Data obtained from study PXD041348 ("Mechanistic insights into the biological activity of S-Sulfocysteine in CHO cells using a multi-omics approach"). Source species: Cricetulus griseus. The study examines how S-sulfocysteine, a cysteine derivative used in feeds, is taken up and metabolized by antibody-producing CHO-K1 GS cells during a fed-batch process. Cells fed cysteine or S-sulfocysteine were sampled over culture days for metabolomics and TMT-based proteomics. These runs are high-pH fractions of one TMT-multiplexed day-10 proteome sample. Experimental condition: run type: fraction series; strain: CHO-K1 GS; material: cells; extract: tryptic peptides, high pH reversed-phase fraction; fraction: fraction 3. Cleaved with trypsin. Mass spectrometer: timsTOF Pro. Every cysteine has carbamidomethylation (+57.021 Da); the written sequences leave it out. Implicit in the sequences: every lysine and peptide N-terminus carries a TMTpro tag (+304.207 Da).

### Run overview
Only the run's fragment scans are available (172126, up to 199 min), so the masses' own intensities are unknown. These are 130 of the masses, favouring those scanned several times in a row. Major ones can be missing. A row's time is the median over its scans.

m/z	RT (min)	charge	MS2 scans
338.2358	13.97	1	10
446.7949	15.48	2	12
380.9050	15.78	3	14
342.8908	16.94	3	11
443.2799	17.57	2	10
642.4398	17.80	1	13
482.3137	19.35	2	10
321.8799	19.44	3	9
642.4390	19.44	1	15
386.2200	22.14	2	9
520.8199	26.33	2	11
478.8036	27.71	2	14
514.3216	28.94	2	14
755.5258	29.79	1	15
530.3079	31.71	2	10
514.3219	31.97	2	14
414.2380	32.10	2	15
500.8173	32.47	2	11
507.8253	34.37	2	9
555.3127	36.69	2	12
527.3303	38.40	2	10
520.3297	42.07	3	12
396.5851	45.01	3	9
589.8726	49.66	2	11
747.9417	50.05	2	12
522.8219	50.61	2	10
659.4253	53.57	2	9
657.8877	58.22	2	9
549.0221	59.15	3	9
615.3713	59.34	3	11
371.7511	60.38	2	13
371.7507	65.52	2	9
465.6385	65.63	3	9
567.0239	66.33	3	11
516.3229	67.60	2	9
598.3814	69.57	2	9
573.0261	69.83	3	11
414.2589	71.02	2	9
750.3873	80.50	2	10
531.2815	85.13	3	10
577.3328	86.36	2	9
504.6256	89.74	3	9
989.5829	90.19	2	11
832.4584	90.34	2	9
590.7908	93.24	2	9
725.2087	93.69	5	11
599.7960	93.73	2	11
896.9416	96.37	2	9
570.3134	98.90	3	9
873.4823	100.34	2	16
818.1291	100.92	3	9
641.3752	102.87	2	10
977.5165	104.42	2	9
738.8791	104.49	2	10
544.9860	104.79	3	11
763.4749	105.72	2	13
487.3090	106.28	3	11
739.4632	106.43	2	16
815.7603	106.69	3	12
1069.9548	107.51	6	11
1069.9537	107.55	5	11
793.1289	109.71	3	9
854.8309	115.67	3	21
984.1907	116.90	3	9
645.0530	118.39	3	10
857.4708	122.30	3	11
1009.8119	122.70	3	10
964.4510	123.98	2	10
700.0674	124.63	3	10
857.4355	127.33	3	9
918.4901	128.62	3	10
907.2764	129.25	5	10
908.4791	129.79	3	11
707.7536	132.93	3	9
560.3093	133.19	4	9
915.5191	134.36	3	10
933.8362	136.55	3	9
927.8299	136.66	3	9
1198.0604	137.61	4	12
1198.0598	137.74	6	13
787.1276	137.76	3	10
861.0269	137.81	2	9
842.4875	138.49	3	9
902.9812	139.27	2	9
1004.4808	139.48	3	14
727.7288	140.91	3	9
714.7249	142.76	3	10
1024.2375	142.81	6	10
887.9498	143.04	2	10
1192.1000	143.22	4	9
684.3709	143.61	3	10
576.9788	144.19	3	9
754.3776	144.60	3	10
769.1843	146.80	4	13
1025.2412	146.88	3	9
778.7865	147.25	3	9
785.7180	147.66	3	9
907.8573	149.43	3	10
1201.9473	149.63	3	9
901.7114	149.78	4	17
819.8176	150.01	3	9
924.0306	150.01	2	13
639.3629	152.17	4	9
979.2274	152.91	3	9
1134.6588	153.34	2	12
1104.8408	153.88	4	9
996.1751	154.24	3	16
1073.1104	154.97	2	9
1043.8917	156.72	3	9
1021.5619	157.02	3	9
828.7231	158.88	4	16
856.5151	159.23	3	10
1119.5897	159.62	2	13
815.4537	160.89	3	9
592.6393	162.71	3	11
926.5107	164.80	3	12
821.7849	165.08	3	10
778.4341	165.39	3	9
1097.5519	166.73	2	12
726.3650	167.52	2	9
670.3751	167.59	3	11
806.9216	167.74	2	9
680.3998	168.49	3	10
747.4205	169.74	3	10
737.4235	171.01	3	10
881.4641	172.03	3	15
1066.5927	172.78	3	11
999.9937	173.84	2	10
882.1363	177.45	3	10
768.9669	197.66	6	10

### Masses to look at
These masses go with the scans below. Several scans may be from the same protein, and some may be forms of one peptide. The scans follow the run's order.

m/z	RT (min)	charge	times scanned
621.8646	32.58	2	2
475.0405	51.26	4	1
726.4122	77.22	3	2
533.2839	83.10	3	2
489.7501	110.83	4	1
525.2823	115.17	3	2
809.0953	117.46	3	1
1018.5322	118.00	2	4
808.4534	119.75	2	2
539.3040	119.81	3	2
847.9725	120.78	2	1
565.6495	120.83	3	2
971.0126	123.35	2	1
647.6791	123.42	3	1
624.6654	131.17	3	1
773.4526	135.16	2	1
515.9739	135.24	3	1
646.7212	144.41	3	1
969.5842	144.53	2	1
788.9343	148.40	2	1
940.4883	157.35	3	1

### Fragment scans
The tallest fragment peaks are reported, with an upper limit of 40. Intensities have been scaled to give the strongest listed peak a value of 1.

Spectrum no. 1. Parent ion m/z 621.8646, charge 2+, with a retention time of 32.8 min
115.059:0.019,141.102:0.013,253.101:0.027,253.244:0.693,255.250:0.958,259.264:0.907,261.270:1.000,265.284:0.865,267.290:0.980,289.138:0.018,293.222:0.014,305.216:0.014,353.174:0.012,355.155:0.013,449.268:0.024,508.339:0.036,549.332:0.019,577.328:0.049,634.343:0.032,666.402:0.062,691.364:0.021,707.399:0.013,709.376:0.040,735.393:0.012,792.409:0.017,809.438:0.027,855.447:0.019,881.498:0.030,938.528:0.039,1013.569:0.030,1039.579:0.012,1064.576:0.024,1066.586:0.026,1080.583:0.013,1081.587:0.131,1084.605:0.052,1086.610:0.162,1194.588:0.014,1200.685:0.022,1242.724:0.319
Suggested sequence: GSQGTGK
Estimated confidence: 90%
Alternative assignments: none found
Protein: ATP-dependent 6-phosphofructokinase (Pfkp, G3GR86)
Peaks accounted for: 449.268 [b2], 508.339 [y2], 549.332 [a3], 577.328 [b3], 634.343 [b4], 666.402 [y4], 707.399 [a5], 735.393 [b5], 792.409 [b6], 881.498 [y6], 1242.724 [p]

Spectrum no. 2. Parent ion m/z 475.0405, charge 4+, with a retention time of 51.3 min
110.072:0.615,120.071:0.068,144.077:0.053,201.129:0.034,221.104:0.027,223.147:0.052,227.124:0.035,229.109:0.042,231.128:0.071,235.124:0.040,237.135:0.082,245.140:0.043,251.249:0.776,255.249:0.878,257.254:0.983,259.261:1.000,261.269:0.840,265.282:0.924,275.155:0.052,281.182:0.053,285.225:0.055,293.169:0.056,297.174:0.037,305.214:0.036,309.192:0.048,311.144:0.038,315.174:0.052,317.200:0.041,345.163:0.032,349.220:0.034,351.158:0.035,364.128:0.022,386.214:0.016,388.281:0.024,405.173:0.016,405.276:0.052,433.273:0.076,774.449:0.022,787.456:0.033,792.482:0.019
Suggested sequence: QHDDKITK
Estimated confidence: 60%
Alternative assignments: anything else, 40%
Protein: ATP-dependent 6-phosphofructokinase (Pfkp, G3GR86), if the peptide is right
Peaks accounted for: 110.072 [immonium H], 305.214 [cleaved tag], 405.276 [a1], 433.273 [b1]

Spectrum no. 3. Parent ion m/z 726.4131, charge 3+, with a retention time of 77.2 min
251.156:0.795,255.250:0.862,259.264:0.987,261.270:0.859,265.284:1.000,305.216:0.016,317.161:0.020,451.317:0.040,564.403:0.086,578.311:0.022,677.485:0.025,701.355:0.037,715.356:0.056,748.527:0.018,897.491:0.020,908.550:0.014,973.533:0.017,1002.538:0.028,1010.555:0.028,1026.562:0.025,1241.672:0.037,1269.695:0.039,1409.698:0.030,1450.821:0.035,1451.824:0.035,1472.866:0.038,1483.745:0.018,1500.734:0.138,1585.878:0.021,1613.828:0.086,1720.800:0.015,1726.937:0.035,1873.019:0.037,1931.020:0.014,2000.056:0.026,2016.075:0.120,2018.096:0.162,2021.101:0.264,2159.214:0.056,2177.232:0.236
Suggested sequence: CKEENCAILK
Estimated confidence: 90%
Alternative assignments: none found
Protein: Thimet oligopeptidase (I79_013857, G3HSM3)
Peaks accounted for: 305.216 [cleaved tag], 451.317 [y1], 564.403 [y2], 578.311 [b4++], 677.485 [y3], 715.356 [b6++], 748.527 [y4], 908.550 [y5], 1241.672 [a5], 1269.695 [b5], 1483.745 [b7-NH3], 1500.734 [b7], 1613.828 [b8], 1726.937 [b9], 2177.232 [p]

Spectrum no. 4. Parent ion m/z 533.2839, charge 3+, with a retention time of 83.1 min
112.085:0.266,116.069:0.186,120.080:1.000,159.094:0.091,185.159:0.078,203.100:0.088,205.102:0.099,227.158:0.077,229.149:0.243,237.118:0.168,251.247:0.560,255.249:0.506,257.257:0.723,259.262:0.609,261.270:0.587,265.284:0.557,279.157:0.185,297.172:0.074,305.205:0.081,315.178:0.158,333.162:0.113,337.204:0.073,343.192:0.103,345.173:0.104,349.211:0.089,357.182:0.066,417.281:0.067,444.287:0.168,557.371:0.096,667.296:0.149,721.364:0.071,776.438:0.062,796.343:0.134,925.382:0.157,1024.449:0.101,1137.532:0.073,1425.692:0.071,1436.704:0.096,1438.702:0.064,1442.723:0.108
Suggested sequence: RLVEEAFNCR
Estimated confidence: 99%
Alternative assignments: none found
Protein: Thimet oligopeptidase (I79_013857, G3HSM3)
Peaks accounted for: 112.085 [immonium R-NH3], 120.080 [immonium F], 557.371 [b2-NH3], 667.296 [y5], 796.343 [y6], 925.382 [y7], 1024.449 [y8], 1137.532 [y9]

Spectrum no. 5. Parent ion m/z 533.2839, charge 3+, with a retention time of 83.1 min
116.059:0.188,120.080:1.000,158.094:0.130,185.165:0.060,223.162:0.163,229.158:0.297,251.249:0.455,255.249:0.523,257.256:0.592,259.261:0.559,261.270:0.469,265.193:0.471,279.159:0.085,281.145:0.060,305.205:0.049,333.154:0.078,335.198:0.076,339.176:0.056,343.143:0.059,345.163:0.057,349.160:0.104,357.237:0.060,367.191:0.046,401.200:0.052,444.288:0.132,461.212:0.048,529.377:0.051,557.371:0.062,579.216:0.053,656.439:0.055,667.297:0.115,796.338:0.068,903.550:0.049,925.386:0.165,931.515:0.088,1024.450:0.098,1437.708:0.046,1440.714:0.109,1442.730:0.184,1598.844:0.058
Same precursor as scan 4 and at about the same time. Shared peaks include that scan's y5, y6, y7 and y8.
Suggested sequence: RLVEEAFNCR
Estimated confidence: 90%
Alternative assignments: none found
Protein: Thimet oligopeptidase (I79_013857, G3HSM3)
Peaks accounted for: 120.080 [immonium F], 158.094 [y1-NH3], 333.154 [AFN internal], 557.371 [b2-NH3], 656.439 [b3-NH3], 667.297 [y5], 796.338 [y6], 925.386 [y7], 1024.450 [y8]

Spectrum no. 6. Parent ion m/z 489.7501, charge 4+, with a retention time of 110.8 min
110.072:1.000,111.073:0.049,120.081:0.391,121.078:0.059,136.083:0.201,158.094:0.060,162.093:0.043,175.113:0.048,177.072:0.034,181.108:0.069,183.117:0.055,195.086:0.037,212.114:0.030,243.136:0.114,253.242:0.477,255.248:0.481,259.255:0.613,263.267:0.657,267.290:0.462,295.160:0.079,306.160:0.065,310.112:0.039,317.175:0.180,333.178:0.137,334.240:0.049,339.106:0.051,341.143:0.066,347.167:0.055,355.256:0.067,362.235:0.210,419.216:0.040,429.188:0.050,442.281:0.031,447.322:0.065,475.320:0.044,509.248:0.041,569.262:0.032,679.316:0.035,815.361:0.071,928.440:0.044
Suggested sequence: GLPFDGHIHAWDMR
Estimated confidence: 90%
Alternative assignments: none found
Protein: Thimet oligopeptidase (I79_013857, G3HSM3)
Peaks accounted for: 110.072 [immonium H], 120.081 [immonium F], 158.094 [y1-NH3], 306.160 [y2], 310.112 [DGH internal], 334.240 [a1], 362.235 [b1], 447.322 [a2], 475.320 [b2], 815.361 [y6], 928.440 [y7]

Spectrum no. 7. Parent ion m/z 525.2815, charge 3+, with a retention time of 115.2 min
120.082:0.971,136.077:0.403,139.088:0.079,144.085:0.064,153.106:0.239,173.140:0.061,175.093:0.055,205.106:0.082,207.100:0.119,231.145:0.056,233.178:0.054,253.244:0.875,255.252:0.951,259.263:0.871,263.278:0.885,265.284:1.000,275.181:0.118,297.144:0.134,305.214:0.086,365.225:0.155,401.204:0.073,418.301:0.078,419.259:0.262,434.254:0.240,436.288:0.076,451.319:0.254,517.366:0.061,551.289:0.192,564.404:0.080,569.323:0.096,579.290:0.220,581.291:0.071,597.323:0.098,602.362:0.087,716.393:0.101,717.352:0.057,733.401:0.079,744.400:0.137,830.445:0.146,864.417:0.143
Suggested sequence: EYFPMQVVTR
Estimated confidence: 98%
Alternative assignments: none found
Protein: Thimet oligopeptidase (I79_013857, G3HSM3)
Peaks accounted for: 120.082 [immonium F], 136.077 [immonium Y], 305.214 [cleaved tag], 434.254 [b1], 569.323 [a2], 597.323 [b2], 602.362 [y5], 716.393 [a3], 733.401 [y6], 744.400 [b3], 830.445 [y7]

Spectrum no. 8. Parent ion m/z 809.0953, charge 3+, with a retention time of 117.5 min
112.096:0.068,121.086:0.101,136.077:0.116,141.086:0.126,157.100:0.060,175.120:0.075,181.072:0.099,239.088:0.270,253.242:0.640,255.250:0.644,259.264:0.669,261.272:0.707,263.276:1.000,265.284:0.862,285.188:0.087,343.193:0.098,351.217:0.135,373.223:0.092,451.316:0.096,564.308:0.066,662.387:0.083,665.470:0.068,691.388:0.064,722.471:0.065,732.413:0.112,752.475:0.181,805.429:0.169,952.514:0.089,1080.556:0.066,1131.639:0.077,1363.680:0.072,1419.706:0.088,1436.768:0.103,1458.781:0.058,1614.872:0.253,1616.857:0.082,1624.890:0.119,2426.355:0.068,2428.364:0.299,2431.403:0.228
Suggested sequence: VGTQDFQDVSYESTLK
Estimated confidence: 90%
Alternative assignments: none found
Protein: Thimet oligopeptidase (I79_013857, G3HSM3)
Peaks accounted for: 136.077 [immonium Y], 451.316 [y1], 752.475 [y4], 805.429 [b5], 952.514 [b6], 1080.556 [b7], 1363.680 [b10-H2O]

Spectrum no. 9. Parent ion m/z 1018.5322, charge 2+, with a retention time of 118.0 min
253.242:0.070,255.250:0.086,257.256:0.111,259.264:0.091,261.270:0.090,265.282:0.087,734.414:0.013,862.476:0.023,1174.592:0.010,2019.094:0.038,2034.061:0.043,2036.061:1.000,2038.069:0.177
Suggested sequence: QMGLQPYPEMPVVSR
Estimated confidence: 60%
Alternative assignments: anything else, 40%
Protein: Receptor-interacting serine/threonine-protein kinase 2 (Ripk2, A0A061IJA8), if the peptide is right
Peaks accounted for: 734.414 [b4], 862.476 [b5], 1174.592 [y10], 2036.061 [p]

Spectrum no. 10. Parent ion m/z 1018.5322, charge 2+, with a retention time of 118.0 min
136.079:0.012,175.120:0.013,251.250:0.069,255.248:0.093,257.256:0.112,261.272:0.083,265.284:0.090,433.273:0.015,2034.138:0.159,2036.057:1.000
Suggested sequence: QMGLQPYPEMPVVSR
Estimated confidence: 60%
Alternative assignments: anything else, 40%
Protein: Receptor-interacting serine/threonine-protein kinase 2 (Ripk2, A0A061IJA8), if the peptide is right
Peaks accounted for: 175.120 [y1], 433.273 [b1], 2036.057 [p]

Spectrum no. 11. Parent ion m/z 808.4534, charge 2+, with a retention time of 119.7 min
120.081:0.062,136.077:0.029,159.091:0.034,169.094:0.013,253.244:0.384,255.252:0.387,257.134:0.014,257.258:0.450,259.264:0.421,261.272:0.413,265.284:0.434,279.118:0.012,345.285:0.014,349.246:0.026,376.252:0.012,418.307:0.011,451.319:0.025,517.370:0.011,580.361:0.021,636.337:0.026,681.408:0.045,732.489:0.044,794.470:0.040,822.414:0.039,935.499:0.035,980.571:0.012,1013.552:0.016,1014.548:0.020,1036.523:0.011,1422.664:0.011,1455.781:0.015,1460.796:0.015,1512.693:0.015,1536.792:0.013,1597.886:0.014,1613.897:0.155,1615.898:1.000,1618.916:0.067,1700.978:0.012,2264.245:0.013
Suggested sequence: AMEWITEK
Estimated confidence: 90%
Alternative assignments: none found
Protein: ATP-dependent 6-phosphofructokinase (Pfkp, G3GR86)
Peaks accounted for: 159.091 [immonium W], 376.252 [b1], 451.319 [y1], 580.361 [y2], 636.337 [b3], 681.408 [y3], 822.414 [b4], 935.499 [b5], 980.571 [y5], 1615.898 [p]

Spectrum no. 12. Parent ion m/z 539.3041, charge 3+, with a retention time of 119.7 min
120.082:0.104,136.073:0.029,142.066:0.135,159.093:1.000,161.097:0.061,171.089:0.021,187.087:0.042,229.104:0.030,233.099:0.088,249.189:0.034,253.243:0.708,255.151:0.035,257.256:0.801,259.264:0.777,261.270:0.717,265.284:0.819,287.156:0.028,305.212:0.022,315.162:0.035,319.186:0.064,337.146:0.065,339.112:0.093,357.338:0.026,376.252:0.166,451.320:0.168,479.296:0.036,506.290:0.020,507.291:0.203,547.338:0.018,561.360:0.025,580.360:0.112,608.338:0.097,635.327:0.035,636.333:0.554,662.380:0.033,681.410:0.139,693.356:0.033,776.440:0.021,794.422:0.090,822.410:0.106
Same neutral mass as scan 11, at another charge and at about the same time. Shared peaks include that scan's b1, b3, b4, y1, y2 and y3.
Suggested sequence: AMEWITEK
Estimated confidence: 99%
Alternative assignments: none found
Protein: ATP-dependent 6-phosphofructokinase (Pfkp, G3GR86)
Peaks accounted for: 159.093 [immonium W], 305.212 [cleaved tag], 376.252 [b1], 451.320 [y1], 479.296 [a2], 507.291 [b2], 580.360 [y2], 608.338 [a3], 636.333 [b3], 681.410 [y3], 794.422 [a4], 822.410 [b4]

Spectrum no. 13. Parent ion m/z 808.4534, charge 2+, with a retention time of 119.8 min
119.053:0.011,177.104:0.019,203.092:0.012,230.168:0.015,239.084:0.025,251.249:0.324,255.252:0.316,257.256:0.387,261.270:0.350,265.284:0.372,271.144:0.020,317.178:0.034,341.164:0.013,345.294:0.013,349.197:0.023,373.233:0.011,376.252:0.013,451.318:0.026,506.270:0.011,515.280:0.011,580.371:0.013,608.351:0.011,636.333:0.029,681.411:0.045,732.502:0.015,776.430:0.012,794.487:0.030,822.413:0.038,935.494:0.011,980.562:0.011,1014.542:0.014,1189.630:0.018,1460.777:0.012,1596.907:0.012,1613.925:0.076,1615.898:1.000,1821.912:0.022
The same precursor as scan 11 and at about the same time. The peaks in common include that scan's b1, b3, b4, b5, y1, y2, y3 and y5.
Suggested sequence: AMEWITEK
Estimated confidence: 90%
Alternative assignments: none found
Protein: ATP-dependent 6-phosphofructokinase (Pfkp, G3GR86)
Peaks accounted for: 376.252 [b1], 451.318 [y1], 580.371 [y2], 608.351 [a3], 636.333 [b3], 681.411 [y3], 794.487 [y4], 822.413 [b4], 935.494 [b5], 980.562 [y5], 1615.898 [p]

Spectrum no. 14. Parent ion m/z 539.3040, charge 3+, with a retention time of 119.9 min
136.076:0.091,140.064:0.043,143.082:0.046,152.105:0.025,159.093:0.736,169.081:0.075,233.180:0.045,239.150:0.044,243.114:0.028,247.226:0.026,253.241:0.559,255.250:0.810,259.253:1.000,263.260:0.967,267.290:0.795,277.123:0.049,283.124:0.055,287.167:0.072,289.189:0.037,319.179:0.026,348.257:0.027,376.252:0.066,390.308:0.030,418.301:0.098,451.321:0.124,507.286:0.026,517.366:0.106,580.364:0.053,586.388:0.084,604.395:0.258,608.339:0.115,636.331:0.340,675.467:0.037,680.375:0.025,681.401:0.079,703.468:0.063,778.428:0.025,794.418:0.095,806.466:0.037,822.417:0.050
The same precursor as scan 12 and at about the same time. The peaks in common include that scan's b1, b2, b3, b4, y1, y2 and y3.
Suggested sequence: AMEWITEK
Estimated confidence: 99%
Alternative assignments: none found
Protein: ATP-dependent 6-phosphofructokinase (Pfkp, G3GR86)
Peaks accounted for: 159.093 [immonium W], 348.257 [a1], 376.252 [b1], 451.321 [y1], 507.286 [b2], 580.364 [y2], 608.339 [a3], 636.331 [b3], 681.401 [y3], 794.418 [a4], 822.417 [b4]

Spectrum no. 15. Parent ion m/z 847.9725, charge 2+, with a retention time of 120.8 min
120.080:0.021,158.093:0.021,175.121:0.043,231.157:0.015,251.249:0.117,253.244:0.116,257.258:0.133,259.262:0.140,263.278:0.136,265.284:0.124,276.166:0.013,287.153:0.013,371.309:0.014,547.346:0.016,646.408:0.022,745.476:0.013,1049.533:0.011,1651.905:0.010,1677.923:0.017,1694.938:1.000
Suggested sequence: ELVVNQLGFDTR
Estimated confidence: 90%
Alternative assignments: none found
Protein: ATP-dependent 6-phosphofructokinase (Pfkp, G3GR86)
Peaks accounted for: 120.080 [immonium F], 158.093 [y1-NH3], 175.121 [y1], 276.166 [y2], 646.408 [b3], 745.476 [b4], 1049.533 [y9], 1694.938 [p]

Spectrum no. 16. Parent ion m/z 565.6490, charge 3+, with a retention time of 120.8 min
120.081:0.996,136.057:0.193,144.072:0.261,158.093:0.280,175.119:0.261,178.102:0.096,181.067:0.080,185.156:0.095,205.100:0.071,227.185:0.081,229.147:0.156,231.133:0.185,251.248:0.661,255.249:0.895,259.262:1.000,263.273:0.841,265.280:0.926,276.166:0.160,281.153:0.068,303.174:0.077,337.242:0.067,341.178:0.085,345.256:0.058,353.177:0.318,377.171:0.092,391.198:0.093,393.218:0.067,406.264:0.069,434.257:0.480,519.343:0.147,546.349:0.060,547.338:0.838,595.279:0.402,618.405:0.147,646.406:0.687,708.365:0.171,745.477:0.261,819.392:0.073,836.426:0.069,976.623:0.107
Same neutral mass as scan 15, at another charge and at about the same time. Recurring here: scan 15's b3, b4, y1 and y2.
Suggested sequence: ELVVNQLGFDTR
Estimated confidence: 99%
Alternative assignments: none found
Protein: ATP-dependent 6-phosphofructokinase (Pfkp, G3GR86)
Peaks accounted for: 120.081 [immonium F], 158.093 [y1-NH3], 175.119 [y1], 276.166 [y2], 391.198 [y3], 406.264 [a1], 434.257 [b1], 519.343 [a2], 547.338 [b2], 595.279 [y5], 618.405 [a3], 646.406 [b3], 708.365 [y6], 745.477 [b4], 819.392 [y7-NH3], 836.426 [y7]

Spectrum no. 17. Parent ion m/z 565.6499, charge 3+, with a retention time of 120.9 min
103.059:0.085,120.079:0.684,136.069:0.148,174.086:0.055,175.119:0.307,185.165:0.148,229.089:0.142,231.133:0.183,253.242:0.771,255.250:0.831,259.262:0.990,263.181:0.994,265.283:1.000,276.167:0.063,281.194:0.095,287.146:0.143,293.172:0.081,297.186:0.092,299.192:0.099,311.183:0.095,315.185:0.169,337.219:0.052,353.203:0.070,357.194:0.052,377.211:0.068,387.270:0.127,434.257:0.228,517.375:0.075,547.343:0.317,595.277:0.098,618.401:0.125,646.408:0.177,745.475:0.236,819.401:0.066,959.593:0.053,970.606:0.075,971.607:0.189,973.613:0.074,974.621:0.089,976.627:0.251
The same neutral mass as scan 15, in a different charge state and at about the same time. The peaks in common include scan 15's b3, b4, y1 and y2.
Suggested sequence: ELVVNQLGFDTR
Estimated confidence: 99%
Alternative assignments: none found
Protein: ATP-dependent 6-phosphofructokinase (Pfkp, G3GR86)
Peaks accounted for: 120.079 [immonium F], 175.119 [y1], 276.167 [y2], 434.257 [b1], 547.343 [b2], 595.277 [y5], 646.408 [b3], 745.475 [b4], 819.401 [y7-NH3]

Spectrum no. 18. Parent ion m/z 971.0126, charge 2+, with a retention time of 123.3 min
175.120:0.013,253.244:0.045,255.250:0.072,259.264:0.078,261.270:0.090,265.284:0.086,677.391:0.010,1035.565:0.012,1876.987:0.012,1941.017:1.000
Suggested sequence: CVIGGDGSLTGANIFR
Estimated confidence: 60%
Alternative assignments: anything else, 40%
Protein: ATP-dependent 6-phosphofructokinase (Pfkp, G3GR86), if the peptide is right
Peaks accounted for: 175.120 [y1], 677.391 [b3], 1035.565 [y10], 1941.017 [p]

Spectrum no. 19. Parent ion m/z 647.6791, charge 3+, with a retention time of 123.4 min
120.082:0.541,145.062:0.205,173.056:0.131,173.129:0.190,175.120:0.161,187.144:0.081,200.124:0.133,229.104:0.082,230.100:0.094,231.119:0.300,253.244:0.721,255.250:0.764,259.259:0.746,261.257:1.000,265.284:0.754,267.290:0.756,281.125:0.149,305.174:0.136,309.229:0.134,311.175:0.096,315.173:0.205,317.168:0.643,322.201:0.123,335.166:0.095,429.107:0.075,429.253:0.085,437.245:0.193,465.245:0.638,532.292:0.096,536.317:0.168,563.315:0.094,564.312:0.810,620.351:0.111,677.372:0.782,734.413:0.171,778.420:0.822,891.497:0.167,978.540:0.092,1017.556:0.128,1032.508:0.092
Suggested sequence: CVIGGDGSLTGANIFR
Estimated confidence: 99%
Alternative assignments: none found
Protein: ATP-dependent 6-phosphofructokinase (Pfkp, G3GR86)
Peaks accounted for: 120.082 [immonium F], 175.120 [y1], 437.245 [a1], 465.245 [b1], 532.292 [y4-NH3], 536.317 [a2], 564.312 [b2], 620.351 [y5], 677.372 [y6], 734.413 [b4], 778.420 [y7], 891.497 [y8], 978.540 [y9], 1017.556 [y10-H2O], 1032.508 [b8-H2O]

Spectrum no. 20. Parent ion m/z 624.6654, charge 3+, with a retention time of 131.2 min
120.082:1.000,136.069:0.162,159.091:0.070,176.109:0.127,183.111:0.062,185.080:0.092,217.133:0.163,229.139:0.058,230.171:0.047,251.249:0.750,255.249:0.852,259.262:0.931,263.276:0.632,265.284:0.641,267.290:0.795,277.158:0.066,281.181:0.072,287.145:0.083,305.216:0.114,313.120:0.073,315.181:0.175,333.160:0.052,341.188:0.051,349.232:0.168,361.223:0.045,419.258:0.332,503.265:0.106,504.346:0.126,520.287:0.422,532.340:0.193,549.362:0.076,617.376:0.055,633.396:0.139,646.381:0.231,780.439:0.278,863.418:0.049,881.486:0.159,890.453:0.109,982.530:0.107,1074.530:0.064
Suggested sequence: NLNEDTTFLPFTR
Estimated confidence: 99%
Alternative assignments: none found
Protein: Thimet oligopeptidase (I79_013857, G3HSM3)
Peaks accounted for: 120.082 [immonium F], 305.216 [cleaved tag], 419.258 [b1], 503.265 [y4-NH3], 504.346 [a2], 520.287 [y4], 532.340 [b2], 646.381 [b3], 780.439 [y6], 881.486 [y7], 890.453 [b5], 982.530 [y8], 1074.530 [b7-H2O]

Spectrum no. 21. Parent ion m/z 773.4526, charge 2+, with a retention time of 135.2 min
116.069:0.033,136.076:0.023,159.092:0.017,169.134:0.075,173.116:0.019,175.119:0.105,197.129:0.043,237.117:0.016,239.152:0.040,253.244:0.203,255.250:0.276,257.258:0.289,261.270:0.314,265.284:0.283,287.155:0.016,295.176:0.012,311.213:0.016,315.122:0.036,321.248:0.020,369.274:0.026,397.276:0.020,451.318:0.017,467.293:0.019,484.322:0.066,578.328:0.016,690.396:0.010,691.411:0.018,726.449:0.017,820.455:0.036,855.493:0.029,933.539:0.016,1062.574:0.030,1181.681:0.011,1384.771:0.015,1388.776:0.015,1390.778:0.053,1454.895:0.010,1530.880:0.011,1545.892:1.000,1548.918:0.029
Suggested sequence: CLIELEPVLR
Estimated confidence: 90%
Alternative assignments: none found
Protein: Receptor-interacting serine/threonine-protein kinase 2 (Ripk2, A0A061IJA8)
Peaks accounted for: 175.119 [y1], 467.293 [y4-NH3], 484.322 [y4], 578.328 [b2], 691.411 [b3], 726.449 [y6], 820.455 [b4], 855.493 [y7], 933.539 [b5], 1062.574 [b6], 1545.892 [p]

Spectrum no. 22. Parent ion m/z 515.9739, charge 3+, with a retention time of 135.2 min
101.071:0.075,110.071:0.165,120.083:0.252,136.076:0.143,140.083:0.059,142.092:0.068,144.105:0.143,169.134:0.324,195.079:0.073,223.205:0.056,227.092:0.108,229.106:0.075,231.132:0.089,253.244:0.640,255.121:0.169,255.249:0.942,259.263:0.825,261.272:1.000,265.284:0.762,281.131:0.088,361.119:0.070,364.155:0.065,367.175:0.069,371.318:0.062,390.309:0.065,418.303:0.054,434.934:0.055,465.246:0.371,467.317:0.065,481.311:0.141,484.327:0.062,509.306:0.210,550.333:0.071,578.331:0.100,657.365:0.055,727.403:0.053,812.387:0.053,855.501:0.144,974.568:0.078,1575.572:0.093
The same neutral mass as scan 21, in a different charge state and at about the same time. Shared peaks include that scan's b2, y4 and y7.
Suggested sequence: CLIELEPVLR
Estimated confidence: 75%
Alternative assignments: CLLEQFK, 15%
Protein: Receptor-interacting serine/threonine-protein kinase 2 (Ripk2, A0A061IJA8), if the peptide is right
Peaks accounted for (best match): 465.246 [b1], 484.327 [y4], 550.333 [a2], 578.331 [b2], 855.501 [y7]

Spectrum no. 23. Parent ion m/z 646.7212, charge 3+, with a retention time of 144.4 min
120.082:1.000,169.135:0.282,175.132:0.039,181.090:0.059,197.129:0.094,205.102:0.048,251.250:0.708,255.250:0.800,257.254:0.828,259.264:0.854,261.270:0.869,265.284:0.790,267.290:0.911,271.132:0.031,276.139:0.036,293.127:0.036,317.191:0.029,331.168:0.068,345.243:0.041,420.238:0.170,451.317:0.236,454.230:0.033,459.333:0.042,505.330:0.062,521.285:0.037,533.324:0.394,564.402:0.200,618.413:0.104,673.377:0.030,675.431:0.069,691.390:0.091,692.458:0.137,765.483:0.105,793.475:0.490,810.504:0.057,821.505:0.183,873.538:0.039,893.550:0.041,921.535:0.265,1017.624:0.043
Suggested sequence: DLLFQPVEQLK
Estimated confidence: 99%
Alternative assignments: none found
Protein: ATP-dependent 6-phosphofructokinase (Pfkp, G3GR86)
Peaks accounted for: 120.082 [immonium F], 420.238 [b1], 451.317 [y1], 454.230 [QPVE internal], 505.330 [a2], 533.324 [b2], 564.402 [y2], 618.413 [a3], 675.431 [y3-NH3], 692.458 [y3], 765.483 [a4], 793.475 [b4], 821.505 [y4], 921.535 [b5], 1017.624 [y6]

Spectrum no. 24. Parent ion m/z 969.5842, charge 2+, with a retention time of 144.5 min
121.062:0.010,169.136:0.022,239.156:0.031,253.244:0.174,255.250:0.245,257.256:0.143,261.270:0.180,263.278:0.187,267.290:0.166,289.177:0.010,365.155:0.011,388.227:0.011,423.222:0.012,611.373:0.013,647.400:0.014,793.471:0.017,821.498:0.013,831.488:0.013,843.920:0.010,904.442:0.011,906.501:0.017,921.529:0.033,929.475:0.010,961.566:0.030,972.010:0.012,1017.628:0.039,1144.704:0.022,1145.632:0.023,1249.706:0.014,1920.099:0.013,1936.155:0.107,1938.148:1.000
The same neutral mass as scan 23, at another charge and at about the same time. The peaks in common include scan 23's b4, b5, y4 and y6.
Suggested sequence: DLLFQPVEQLK
Estimated confidence: 90%
Alternative assignments: none found
Protein: ATP-dependent 6-phosphofructokinase (Pfkp, G3GR86)
Peaks accounted for: 793.471 [b4], 821.498 [y4], 921.529 [b5], 1017.628 [y6], 1938.148 [p]

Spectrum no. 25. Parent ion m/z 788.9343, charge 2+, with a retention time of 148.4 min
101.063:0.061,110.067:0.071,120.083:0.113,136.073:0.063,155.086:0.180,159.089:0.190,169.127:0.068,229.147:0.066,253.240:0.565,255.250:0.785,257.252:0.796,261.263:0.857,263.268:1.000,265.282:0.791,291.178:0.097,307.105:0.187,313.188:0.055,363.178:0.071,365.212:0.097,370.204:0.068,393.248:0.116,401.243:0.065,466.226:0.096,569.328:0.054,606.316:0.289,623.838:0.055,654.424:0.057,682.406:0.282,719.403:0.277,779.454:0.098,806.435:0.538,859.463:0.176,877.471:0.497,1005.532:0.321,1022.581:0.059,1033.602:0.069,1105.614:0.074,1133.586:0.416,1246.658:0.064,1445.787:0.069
Suggested sequence: WDLSAQQIQAL
Estimated confidence: 99%
Alternative assignments: none found
Protein: Thimet oligopeptidase (I79_013857, G3HSM3)
Peaks accounted for: 159.089 [immonium W], 313.188 [y3-H2O], 606.316 [b2], 719.403 [b3], 806.435 [b4], 859.463 [b5-H2O], 877.471 [b5], 1005.532 [b6], 1133.586 [b7], 1246.658 [b8]

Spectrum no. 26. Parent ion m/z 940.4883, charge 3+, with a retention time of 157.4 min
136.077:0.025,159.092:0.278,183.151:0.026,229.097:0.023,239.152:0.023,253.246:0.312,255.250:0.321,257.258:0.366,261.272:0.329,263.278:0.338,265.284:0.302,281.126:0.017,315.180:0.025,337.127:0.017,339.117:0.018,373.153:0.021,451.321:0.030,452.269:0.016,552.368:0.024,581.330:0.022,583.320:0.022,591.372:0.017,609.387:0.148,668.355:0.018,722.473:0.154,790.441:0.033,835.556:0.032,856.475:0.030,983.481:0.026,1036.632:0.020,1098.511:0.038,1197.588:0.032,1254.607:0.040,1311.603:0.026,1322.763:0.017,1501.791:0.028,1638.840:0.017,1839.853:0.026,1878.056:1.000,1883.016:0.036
Suggested sequence: EFSWEDVGGWTGQGGSILGTK
Estimated confidence: 99%
Alternative assignments: none found
Protein: ATP-dependent 6-phosphofructokinase (Pfkp, G3GR86)
Peaks accounted for: 159.092 [immonium W], 451.321 [y1], 552.368 [y2], 581.330 [b2], 591.372 [y3-H2O], 609.387 [y3], 668.355 [b3], 722.473 [y4], 835.556 [y5], 983.481 [b5], 1036.632 [y8], 1098.511 [b6], 1197.588 [b7], 1254.607 [b8], 1311.603 [b9], 1322.763 [y11]

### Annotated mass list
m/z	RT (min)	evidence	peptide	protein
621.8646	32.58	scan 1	GSQGTGK	Pfkp
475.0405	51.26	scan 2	QHDDKITK (uncertain)	Pfkp, if the peptide is right
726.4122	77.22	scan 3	CKEENCAILK	Thimet oligopeptidase (G3HSM3)
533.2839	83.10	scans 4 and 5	RLVEEAFNCR	Thimet oligopeptidase (G3HSM3)
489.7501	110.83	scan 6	GLPFDGHIHAWDMR	Thimet oligopeptidase (G3HSM3)
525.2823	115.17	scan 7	EYFPMQVVTR	Thimet oligopeptidase (G3HSM3)
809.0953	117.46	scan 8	VGTQDFQDVSYESTLK	Thimet oligopeptidase (G3HSM3)
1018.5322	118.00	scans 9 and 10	QMGLQPYPEMPVVSR (uncertain)	Ripk2, if the peptide is right
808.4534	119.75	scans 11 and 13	AMEWITEK	Pfkp
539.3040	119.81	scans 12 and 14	AMEWITEK	Pfkp
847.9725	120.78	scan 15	ELVVNQLGFDTR	Pfkp
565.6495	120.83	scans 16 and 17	ELVVNQLGFDTR	Pfkp
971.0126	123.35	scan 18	CVIGGDGSLTGANIFR (uncertain)	Pfkp, if the peptide is right
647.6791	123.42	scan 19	CVIGGDGSLTGANIFR	Pfkp
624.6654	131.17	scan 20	NLNEDTTFLPFTR	Thimet oligopeptidase (G3HSM3)
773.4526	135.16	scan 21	CLIELEPVLR	Ripk2
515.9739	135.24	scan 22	CLIELEPVLR (uncertain)	Ripk2, if the peptide is right
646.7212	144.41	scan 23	DLLFQPVEQLK	Pfkp
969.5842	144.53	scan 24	DLLFQPVEQLK	Pfkp
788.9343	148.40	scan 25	WDLSAQQIQAL	Thimet oligopeptidase (G3HSM3)
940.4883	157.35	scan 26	EFSWEDVGGWTGQGGSILGTK	Pfkp

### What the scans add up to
- Scans 1, 11, 12, 13, 14, 15, 16, 17, 19, 23, 24 and 26: 6 peptides of ATP-dependent 6-phosphofructokinase (Pfkp, G3GR86). These scans cover residues 123-138, 290-301, 460-480, 693-700, 703-709 and 726-736 of its 793 residues. Scans 2 and 18 may belong here too.
- Scans 3, 4, 5, 6, 7, 8, 20 and 25: 7 peptides of Thimet oligopeptidase (I79_013857, G3HSM3). These scans cover residues 26-36, 51-66, 181-193, 238-257, 325-338 and 358-367 of its 687 residues.